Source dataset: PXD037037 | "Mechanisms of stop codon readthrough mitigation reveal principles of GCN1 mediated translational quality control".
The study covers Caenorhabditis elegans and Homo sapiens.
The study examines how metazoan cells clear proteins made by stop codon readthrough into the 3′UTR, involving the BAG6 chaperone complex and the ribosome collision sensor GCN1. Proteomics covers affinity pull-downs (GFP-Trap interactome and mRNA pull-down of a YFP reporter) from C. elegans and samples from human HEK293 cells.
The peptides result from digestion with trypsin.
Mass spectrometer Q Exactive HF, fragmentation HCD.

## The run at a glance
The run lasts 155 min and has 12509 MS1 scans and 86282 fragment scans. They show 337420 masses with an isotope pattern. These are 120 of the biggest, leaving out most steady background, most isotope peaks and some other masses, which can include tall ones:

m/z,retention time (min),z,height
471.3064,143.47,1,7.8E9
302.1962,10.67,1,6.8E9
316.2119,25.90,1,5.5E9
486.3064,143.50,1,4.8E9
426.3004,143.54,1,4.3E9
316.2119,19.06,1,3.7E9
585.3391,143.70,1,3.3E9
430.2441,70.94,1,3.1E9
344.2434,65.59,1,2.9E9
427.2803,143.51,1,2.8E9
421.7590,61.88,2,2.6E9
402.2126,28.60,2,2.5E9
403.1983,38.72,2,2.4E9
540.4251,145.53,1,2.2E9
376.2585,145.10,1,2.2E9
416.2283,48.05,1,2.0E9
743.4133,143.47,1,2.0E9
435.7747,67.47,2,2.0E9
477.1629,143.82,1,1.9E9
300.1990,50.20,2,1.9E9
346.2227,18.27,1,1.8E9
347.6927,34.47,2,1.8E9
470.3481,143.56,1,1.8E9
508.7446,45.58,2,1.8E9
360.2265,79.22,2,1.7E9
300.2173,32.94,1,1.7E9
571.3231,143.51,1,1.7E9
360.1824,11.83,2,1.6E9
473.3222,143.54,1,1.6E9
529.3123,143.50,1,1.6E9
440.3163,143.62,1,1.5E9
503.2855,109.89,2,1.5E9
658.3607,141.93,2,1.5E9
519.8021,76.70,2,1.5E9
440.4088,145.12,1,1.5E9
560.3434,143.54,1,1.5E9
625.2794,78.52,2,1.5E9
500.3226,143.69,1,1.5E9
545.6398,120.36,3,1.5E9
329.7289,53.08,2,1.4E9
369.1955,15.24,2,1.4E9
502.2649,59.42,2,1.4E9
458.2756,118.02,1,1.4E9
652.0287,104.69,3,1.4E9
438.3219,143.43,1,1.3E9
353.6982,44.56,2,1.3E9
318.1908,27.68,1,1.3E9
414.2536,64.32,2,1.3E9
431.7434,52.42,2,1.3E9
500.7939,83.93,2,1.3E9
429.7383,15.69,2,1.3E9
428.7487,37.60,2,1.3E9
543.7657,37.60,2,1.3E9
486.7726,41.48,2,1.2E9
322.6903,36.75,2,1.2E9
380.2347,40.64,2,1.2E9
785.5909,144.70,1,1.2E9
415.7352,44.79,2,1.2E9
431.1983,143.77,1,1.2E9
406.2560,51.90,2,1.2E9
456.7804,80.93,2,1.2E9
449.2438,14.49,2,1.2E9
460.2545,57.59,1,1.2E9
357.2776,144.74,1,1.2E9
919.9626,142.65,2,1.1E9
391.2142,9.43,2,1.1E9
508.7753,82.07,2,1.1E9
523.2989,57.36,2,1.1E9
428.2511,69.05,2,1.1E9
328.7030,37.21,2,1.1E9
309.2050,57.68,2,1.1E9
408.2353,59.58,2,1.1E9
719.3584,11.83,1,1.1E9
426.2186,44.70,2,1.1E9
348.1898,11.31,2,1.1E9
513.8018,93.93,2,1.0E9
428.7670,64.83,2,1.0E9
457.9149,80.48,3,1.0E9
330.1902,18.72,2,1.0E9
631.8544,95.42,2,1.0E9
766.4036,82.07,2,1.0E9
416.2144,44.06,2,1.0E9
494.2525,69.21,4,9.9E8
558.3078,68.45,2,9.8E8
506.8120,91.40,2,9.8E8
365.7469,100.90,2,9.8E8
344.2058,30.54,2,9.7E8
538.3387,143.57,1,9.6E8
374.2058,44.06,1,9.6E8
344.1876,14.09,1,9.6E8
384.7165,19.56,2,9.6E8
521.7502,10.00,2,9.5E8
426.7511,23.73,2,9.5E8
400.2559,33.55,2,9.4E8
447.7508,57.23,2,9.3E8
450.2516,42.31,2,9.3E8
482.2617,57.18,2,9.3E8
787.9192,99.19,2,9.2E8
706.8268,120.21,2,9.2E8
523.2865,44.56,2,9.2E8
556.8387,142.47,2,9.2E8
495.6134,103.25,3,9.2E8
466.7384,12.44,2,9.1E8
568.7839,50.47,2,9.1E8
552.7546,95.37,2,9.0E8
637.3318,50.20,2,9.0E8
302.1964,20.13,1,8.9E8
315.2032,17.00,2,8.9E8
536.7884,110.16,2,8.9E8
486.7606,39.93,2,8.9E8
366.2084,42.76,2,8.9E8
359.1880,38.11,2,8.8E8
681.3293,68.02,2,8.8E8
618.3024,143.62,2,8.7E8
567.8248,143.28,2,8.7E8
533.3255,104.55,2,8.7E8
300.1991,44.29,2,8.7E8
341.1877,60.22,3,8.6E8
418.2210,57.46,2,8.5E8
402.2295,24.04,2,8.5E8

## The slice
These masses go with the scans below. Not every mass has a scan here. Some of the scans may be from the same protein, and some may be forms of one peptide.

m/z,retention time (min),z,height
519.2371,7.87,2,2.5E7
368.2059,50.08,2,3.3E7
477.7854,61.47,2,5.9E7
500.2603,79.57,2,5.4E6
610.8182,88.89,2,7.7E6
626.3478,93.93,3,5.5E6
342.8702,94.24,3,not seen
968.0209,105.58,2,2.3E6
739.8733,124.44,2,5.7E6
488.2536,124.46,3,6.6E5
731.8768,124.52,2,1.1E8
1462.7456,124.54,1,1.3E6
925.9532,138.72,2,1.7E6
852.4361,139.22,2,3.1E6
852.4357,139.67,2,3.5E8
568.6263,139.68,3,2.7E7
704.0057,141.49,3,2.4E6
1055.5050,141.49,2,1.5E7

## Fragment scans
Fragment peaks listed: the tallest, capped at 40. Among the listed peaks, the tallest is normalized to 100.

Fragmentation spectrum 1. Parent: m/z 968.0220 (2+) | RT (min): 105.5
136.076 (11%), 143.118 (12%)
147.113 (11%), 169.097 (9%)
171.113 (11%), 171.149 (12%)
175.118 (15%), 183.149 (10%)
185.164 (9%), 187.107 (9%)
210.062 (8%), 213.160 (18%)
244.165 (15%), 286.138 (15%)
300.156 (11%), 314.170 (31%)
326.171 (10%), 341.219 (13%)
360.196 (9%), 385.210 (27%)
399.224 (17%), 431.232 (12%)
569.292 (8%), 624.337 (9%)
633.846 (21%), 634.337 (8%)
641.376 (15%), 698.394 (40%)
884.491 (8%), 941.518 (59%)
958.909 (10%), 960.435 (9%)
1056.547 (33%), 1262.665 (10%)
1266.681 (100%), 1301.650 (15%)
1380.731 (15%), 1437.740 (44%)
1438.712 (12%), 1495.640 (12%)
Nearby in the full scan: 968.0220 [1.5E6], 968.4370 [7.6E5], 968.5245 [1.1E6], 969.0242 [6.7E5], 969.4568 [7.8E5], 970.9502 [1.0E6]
First choice: VVDALGNPIDGK(+58.01)GPIANAR, moderate, 75%; alternatively other, very low, 25%
Ions assigned:
ion	m/z
y12	1266.681
y9	941.518
y14	1437.740
y7	698.394
y10	1056.547
b3	314.170
b4	385.210
y12^2+	633.846
internal-VDAL	399.224
y1	175.118
y6	641.376
internal-VDA	286.138
y13	1380.731
internal-LG-28	143.118
a2	171.149
y4	431.232
internal-LG	171.113
internal-DAL	300.156
internal-PID	326.171
y6-17	624.337
y3	360.196
y8	884.491
internal-PIDGK(+58.01)	569.292

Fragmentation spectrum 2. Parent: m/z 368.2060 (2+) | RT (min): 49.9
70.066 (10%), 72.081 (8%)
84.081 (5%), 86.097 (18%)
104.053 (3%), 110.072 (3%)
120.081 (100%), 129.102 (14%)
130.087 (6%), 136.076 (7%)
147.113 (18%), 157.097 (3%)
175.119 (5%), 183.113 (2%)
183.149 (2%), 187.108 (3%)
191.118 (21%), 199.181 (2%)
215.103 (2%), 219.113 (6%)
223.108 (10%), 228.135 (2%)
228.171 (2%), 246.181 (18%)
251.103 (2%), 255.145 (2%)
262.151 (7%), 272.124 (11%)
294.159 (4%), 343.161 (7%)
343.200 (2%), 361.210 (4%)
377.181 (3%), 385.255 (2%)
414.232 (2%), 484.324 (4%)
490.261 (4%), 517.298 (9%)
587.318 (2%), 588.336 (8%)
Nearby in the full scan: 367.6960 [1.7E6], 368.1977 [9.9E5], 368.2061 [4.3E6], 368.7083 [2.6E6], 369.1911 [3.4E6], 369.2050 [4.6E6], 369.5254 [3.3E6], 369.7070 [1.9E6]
First choice: FAGVDVK, very high, 99%
Ions assigned:
ion	m/z
imm. F	120.081
a2	191.118
y1	147.113
y2	246.181
y1-18	129.102
internal-GVD	272.124
y5	517.298
imm. V	72.081
y6	588.336
internal-AGVD	343.161
b2	219.113
y1-17	130.087
imm. K-17	84.081
y3	361.210
internal-VD-28	187.108
internal-GV	157.097
y3-18	343.200
internal-AGV	228.135
internal-VD	215.103
y2-18	228.171

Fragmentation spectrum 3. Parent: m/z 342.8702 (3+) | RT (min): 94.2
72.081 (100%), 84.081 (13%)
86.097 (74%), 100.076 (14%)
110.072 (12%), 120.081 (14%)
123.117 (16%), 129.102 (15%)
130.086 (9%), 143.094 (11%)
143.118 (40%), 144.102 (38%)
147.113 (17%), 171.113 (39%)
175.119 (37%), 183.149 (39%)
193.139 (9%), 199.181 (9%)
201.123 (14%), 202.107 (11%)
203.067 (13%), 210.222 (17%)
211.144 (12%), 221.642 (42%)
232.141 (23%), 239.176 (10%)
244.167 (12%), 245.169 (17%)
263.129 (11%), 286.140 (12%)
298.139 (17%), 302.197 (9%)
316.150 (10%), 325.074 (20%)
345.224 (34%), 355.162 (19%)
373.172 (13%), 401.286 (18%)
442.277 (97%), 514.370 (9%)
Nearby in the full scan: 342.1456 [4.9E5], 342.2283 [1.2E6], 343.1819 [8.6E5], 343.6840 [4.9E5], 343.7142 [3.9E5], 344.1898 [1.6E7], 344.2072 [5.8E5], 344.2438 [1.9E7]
First choice: AVDSLVPIGR, very high, 99%
Ions assigned:
ion	m/z
imm. V	72.081
y4	442.277
imm. L/I	86.097
y4^2+	221.642
a2	143.118
b2	171.113
internal-PI-28	183.149
y1	175.119
y3	345.224
y2	232.141
b4-18	355.162
internal-DSL-18	298.139
internal-SL	201.123
b4	373.172
internal-DS	203.067
internal-PI	211.144
b3	286.140
internal-DSL	316.150

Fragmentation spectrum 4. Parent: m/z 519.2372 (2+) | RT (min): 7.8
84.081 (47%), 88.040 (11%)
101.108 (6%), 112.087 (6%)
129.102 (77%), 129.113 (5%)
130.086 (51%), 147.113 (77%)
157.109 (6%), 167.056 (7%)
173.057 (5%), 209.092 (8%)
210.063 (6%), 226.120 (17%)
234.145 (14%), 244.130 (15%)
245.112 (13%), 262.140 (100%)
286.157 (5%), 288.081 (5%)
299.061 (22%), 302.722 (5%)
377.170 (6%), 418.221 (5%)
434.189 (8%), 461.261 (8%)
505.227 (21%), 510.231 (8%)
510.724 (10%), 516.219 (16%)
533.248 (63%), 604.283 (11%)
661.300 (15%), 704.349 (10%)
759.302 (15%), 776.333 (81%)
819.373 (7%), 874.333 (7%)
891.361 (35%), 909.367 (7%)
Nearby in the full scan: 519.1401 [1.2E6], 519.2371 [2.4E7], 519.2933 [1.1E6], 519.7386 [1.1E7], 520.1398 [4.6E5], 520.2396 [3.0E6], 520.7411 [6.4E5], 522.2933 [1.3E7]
First choice: RFNDAGDDK, very high, 99%
Ions assigned:
ion	m/z
y2	262.140
b7	776.333
y1	147.113
y1-18	129.102
b4	533.248
y1-17	130.086
imm. K-17	84.081
b8	891.361
y5	505.227
b4-17	516.219
b7-17	759.302
y2-18	244.130
b6	661.300
y2-17	245.112
imm. D	88.040
b5	604.283
p-17^2+	510.724
y4	434.189
p-18^2+	510.231
b8-17	874.333
imm. R-17	112.087
imm. K	101.108
y3	377.170
internal-GD	173.057
a1	129.113
b3	418.221
internal-GDD	288.081

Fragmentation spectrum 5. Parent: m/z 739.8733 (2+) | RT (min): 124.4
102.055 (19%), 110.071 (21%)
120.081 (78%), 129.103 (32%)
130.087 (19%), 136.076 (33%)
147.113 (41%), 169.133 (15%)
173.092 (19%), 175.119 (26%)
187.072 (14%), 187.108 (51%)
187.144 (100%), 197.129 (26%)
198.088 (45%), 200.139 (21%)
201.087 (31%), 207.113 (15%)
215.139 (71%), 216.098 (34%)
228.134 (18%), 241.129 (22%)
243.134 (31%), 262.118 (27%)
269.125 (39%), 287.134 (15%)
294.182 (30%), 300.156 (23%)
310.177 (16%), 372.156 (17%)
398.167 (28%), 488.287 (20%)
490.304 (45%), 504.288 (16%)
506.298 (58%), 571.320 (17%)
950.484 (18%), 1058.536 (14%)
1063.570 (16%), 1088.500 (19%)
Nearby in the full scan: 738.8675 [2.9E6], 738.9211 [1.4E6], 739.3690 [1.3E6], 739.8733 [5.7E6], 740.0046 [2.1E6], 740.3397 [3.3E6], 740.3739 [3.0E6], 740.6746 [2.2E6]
First choice: GGTAELTDIDP(+15.99)VFK, moderate, 70%; alternatively other, very low, 30%
Ions assigned:
ion	m/z
imm. F	120.081
y4	506.298
b3-18	198.088
y1	147.113
b4-18	269.125
b3	216.098
y1-18	129.103
y2	294.182
b5-18	398.167
y4-18	488.287
y1-17	130.087
imm. E	102.055
y8	950.484
y9	1063.570
b4	287.134

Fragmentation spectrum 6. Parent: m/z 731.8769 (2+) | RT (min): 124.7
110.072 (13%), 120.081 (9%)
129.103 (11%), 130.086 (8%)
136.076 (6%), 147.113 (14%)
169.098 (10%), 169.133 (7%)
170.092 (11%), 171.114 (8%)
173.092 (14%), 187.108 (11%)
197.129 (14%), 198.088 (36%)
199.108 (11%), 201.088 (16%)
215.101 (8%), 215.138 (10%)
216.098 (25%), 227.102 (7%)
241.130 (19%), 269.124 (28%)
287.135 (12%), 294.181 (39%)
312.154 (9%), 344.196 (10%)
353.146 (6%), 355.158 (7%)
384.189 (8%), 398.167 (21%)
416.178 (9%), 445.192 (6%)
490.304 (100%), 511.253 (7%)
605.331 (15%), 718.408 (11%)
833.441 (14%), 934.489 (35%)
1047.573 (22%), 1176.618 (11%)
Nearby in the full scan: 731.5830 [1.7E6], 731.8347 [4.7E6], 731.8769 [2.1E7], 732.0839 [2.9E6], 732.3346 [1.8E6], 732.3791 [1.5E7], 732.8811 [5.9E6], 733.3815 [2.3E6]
First choice: GGTAELTDIDPVFK, very high, 99%
Ions assigned:
ion	m/z
y4	490.304
y2	294.181
b3-18	198.088
y8	934.489
b4-18	269.124
b3	216.098
y9	1047.573
b5-18	398.167
internal-AE	201.088
y5	605.331
y1	147.113
internal-TA	173.092
internal-PV	197.129
y7	833.441
b4	287.135
y6	718.408
y10	1176.618
y1-18	129.103
internal-LT	215.138
internal-PVF	344.196
b5	416.178
imm. F	120.081
internal-DPV	312.154
y1-17	130.086
b6-18	511.253
internal-PV-28	169.133
internal-TDID	445.192

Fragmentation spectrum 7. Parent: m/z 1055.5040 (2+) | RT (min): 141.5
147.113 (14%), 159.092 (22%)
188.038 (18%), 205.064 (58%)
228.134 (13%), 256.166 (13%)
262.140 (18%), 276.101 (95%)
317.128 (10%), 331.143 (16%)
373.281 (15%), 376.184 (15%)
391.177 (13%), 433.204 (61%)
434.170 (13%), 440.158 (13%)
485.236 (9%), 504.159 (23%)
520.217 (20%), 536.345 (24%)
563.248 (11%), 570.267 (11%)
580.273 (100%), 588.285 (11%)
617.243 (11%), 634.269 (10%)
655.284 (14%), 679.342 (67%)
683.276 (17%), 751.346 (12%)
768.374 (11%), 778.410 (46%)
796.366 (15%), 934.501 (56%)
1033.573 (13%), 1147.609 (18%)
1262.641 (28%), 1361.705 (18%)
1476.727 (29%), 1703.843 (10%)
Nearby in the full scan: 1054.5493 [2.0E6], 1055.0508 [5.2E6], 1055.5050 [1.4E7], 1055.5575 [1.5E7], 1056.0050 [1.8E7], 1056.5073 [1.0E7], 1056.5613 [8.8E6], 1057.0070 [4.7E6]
First choice: GM(+15.99)AMNLDVDNVGVVVFGNDK, very high, 99%
Ions assigned:
ion	m/z
y5	580.273
b3	276.101
y6	679.342
y4	433.204
b2	205.064
y9	934.501
y7	778.410
y14	1476.727
y12	1262.641
b5-17	504.159
y2	262.140
y13	1361.705
y11	1147.609
y3	376.184
y1	147.113
internal-NL	228.134
y10	1033.573
internal-VGV	256.166
internal-FGND	434.170
b6-17	617.243
y5-17	563.248
b6-64	570.267
internal-AMN	317.128
b6	634.269

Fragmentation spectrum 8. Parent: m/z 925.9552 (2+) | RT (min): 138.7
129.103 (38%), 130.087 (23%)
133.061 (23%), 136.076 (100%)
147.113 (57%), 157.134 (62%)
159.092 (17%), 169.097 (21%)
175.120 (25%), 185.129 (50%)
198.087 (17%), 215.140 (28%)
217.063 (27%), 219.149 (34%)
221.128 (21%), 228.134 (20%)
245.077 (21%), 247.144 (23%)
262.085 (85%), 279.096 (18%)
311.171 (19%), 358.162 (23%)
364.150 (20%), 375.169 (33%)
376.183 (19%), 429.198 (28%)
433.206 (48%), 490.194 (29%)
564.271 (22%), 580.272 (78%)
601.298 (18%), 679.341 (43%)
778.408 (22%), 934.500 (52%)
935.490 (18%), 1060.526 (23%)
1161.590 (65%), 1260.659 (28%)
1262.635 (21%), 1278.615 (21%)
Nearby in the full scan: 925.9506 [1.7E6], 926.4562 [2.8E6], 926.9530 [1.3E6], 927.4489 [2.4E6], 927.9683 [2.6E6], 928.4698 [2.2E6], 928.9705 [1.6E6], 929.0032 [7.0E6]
Against scan 7, the neutral mass is about 259.10 Da lighter. The peaks in common include that scan's y1, y3, y4, y5, y6, y7, y9 and y12. Shifted by that mass: scan 7's b6 to 375.169 (b3 here).
First choice: M(+15.99)NLDVDNVGVVVFGNDK, very high, 99%
Ions assigned:
ion	m/z
b2	262.085
y5	580.272
y1	147.113
y9	934.500
y4	433.206
y6	679.341
y1-18	129.103
b3	375.169
b4	490.194
y1-17	130.087
y7	778.408
y12	1262.635
y3	376.183
b3-64	311.171
b2-64	198.087

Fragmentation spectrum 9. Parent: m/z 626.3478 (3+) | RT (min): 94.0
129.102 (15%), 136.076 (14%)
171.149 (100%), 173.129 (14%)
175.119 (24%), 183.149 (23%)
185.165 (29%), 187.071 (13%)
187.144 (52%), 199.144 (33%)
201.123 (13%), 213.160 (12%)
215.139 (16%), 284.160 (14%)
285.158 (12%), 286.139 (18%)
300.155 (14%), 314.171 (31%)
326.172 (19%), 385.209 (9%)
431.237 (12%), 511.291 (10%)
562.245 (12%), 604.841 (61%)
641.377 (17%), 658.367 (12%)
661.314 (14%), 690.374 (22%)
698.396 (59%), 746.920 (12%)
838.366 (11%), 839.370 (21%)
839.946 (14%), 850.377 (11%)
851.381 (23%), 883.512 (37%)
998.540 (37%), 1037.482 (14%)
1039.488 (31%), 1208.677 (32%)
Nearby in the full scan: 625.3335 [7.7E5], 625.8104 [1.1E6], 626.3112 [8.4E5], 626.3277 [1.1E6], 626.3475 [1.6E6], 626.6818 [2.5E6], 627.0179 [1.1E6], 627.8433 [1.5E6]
First choice: VVDALGNPIDGKGPIANAR, very high, 99%
Ions assigned:
ion	m/z
a2	171.149
y12^2+	604.841
y7	698.396
y10	998.540
y9	883.512
b2	199.144
y12	1208.677
b3	314.171
y1	175.119
y14^2+	690.374
internal-PID	326.172
internal-VDA	286.139
y6	641.377
y17^2+	839.946
internal-DAL	300.155
internal-DA	187.071
y4	431.237
internal-LGN	285.158
y15^2+	746.920
internal-PIDGK	511.291
b4	385.209

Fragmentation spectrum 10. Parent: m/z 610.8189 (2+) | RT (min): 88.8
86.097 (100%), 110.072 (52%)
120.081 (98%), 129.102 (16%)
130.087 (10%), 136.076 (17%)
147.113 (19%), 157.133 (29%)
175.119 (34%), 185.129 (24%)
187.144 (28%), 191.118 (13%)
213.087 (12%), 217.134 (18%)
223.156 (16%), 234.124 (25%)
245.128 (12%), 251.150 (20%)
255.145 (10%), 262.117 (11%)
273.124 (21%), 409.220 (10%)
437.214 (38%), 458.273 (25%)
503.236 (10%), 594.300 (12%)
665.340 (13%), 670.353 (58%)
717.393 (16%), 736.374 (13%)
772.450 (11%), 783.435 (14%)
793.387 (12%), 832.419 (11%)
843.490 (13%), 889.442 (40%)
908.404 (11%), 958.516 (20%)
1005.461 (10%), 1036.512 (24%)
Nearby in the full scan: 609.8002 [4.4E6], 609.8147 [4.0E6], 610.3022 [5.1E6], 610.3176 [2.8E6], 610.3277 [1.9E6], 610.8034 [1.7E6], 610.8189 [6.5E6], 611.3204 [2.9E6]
First choice: LAFGDNSEVIR, very high, 99%
Ions assigned:
ion	m/z
imm. L/I	86.097
imm. F	120.081
y8	889.442
y1	175.119
a2	157.133
b2	185.129
y9	1036.512
y6	717.393
y7	832.419

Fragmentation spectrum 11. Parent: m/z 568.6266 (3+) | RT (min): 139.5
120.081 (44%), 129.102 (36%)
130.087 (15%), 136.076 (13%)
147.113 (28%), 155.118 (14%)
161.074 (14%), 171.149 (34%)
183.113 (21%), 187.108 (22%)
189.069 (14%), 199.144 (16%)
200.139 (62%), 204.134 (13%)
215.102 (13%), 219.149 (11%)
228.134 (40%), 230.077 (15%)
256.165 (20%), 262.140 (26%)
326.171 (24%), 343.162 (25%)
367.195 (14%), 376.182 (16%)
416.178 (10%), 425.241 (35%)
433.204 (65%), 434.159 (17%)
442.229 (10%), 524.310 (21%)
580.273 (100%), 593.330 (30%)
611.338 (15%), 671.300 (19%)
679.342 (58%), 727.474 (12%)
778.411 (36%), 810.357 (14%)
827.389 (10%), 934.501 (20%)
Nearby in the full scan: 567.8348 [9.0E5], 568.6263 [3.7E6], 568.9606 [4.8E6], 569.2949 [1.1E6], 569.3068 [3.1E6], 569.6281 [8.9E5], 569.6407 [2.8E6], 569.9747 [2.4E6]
Against scan 8, this peptide measures about 147.04 Da lighter. Shared peaks include that scan's y1, y3, y4, y5, y6, y7 and y9. Moved by the same mass: that scan's b3 to 228.134 (b2 here), b4 to 343.162 (b3 here).
First choice: NLDVDNVGVVVFGNDK, very high, 99%
Ions assigned:
ion	m/z
y5	580.273
y4	433.204
a2	200.139
y6	679.342
imm. F	120.081
b2	228.134
y1-18	129.102
y7	778.411
internal-VV-28	171.149
y1	147.113
y2	262.140
b3	343.162
internal-DV-28	187.108
internal-VGV	256.165
y9	934.501
b6	671.300
y3	376.182
internal-VV	199.144
internal-DN	230.077
y1-17	130.087
b8-17	810.357
internal-DV	215.102
b4	442.229
b8	827.389
y4-17	416.178

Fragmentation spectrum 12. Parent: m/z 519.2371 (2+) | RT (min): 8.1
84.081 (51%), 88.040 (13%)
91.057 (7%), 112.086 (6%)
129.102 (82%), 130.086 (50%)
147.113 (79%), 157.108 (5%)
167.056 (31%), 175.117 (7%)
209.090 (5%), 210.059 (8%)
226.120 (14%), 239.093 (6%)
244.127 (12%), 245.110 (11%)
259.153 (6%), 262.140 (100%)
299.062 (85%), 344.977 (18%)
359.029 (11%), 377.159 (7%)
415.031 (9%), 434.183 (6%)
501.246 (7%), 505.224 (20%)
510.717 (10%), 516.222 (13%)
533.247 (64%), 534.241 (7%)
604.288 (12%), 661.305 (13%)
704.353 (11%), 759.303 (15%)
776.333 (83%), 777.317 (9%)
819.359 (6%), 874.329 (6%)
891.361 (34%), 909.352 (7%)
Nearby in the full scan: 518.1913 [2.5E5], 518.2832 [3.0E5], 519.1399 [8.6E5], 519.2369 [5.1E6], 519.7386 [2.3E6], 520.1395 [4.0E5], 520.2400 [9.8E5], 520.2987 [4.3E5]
Same precursor as scan 4 and at about the same time. The peaks in common include scan 4's b4, b5, b6, b7, b8, y1, y2 and y5.
First choice: RFNDAGDDK, very high, 99%
Ions assigned:
ion	m/z
y2	262.140
b7	776.333
y1-18	129.102
y1	147.113
b4	533.247
imm. K-17	84.081
y1-17	130.086
b8	891.361
y5	505.224
b7-17	759.303
b6	661.305
b4-17	516.222
imm. D	88.040
y2-18	244.127
b5	604.288
y2-17	245.110
b8-17	874.329
imm. R-17	112.086

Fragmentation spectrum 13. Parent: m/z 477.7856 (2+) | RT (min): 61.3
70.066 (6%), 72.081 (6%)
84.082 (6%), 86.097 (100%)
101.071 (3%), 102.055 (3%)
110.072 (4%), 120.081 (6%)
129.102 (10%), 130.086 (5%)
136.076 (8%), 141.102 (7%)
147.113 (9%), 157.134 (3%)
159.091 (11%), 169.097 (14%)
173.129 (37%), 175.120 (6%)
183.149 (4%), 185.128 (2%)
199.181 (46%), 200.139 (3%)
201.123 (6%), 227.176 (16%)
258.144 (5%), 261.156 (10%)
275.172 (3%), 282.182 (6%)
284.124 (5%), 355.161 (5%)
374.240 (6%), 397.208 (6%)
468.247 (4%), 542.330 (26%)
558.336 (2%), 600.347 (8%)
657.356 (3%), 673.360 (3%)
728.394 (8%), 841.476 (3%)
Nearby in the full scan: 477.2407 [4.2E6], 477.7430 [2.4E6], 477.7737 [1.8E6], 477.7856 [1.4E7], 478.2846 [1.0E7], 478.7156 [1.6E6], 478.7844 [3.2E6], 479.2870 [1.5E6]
First choice: ILADPALNK, very high, 99%
Ions assigned:
ion	m/z
imm. L/I	86.097
a2	199.181
y5	542.330
b2	227.176
internal-PA	169.097
y2	261.156
y1-18	129.102
y1	147.113
y7	728.394
internal-PA-28	141.102
imm. P	70.066
internal-LADP	397.208
y3	374.240
internal-PAL	282.182
imm. K-17	84.082
internal-ADP	284.124
internal-ADPA	355.161
y1-17	130.086
y8	841.476
y6	657.356
internal-LA-28	157.134
internal-LA	185.128

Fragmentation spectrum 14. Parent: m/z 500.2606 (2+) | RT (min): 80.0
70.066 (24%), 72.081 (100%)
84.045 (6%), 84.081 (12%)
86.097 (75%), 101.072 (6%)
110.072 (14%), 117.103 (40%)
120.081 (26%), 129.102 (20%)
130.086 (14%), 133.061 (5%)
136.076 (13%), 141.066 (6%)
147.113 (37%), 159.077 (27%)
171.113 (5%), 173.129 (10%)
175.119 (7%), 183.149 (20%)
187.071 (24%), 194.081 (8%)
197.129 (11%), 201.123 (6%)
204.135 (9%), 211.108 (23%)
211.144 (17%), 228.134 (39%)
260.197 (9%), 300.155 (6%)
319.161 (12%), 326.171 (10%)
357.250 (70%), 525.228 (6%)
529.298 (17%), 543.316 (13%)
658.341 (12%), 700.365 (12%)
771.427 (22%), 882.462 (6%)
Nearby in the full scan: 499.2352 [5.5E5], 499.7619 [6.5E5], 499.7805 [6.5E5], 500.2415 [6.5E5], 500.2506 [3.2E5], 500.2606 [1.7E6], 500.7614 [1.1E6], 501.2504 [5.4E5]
First choice: DALGNPIDGK, very high, 99%
Ions assigned:
ion	m/z
imm. L/I	86.097
y1	147.113
a2	159.077
imm. P	70.066
b2	187.071
y1-18	129.102
y5	529.298
y1-17	130.086
y7	700.365
imm. K-17	84.081
y3	319.161
internal-PID	326.171
y2	204.135
b3	300.155

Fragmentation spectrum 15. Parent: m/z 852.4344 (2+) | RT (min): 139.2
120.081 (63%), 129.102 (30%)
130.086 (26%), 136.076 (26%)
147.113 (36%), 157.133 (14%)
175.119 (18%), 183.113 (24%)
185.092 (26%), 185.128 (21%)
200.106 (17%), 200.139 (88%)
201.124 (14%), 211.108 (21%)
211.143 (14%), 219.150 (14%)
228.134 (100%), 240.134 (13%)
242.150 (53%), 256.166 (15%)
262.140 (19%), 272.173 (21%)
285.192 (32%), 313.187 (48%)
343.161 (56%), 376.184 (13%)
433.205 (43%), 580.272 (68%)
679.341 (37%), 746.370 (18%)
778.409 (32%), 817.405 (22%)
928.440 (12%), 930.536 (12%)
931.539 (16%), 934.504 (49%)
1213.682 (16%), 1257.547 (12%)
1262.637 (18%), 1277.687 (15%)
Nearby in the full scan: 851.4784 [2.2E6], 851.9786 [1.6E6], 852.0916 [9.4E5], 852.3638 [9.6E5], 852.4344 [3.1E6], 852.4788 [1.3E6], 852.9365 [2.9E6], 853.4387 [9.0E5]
Same neutral mass as scan 11, at another charge and at about the same time. Shared peaks include scan 11's y1, y2, y3, y4, y5, y6, y7 and y9.
First choice: NLDVDNVGVVVFGNDK, very high, 99%
Ions assigned:
ion	m/z
b2	228.134
a2	200.139
y5	580.272
imm. F	120.081
b3	343.161
y9	934.504
y4	433.205
y6	679.341
y1	147.113
y7	778.409
y1-18	129.102
y1-17	130.086
b2-17	211.108
y2	262.140
y12	1262.637
internal-VGV	256.166
y3	376.184

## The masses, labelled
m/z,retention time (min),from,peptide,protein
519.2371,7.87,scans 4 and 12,RFNDAGDDK,atp-1
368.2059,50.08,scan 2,FAGVDVK,got-2.2
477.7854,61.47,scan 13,ILADPALNK,got-2.2
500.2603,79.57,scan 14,DALGNPIDGK,atp-1
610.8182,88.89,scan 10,LAFGDNSEVIR,a variant or close relative of got-2.2
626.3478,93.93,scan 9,VVDALGNPIDGKGPIANAR,atp-1
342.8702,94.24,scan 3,AVDSLVPIGR,atp-1 (or a close relative)
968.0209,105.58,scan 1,VVDALGNPIDGK(+58.01)GPIANAR (uncertain),"atp-1, if the peptide is right"
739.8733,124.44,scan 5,GGTAELTDIDP(+15.99)VFK (uncertain),"ttr-45, if the peptide is right"
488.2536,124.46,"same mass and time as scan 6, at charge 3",GGTAELTDIDPVFK,ttr-45
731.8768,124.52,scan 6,GGTAELTDIDPVFK,ttr-45
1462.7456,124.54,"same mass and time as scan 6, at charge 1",GGTAELTDIDPVFK,ttr-45
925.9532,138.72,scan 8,M(+15.99)NLDVDNVGVVVFGNDK,atp-1
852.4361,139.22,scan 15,NLDVDNVGVVVFGNDK,atp-1
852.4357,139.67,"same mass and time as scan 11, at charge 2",NLDVDNVGVVVFGNDK,atp-1
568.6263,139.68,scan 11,NLDVDNVGVVVFGNDK,atp-1
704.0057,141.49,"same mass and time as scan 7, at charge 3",GM(+15.99)AMNLDVDNVGVVVFGNDK,atp-1
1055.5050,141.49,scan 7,GM(+15.99)AMNLDVDNVGVVVFGNDK,atp-1

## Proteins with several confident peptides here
- Scans 2, 10 and 13: 3 peptides of Aspartate aminotransferase (got-2.2, Q17994) or of its close relatives.
- Scans 3, 4, 7, 8, 9, 11, 12, 14 and 15: 7 peptides of ATP synthase subunit alpha, mitochondrial (atp-1, Q9XXK1). These scans cover residues 89-108, 135-153, 180-189 and 216-224 of its 538 residues. 1 of the peptides could also come from a close relative. Scan 1 may belong here too.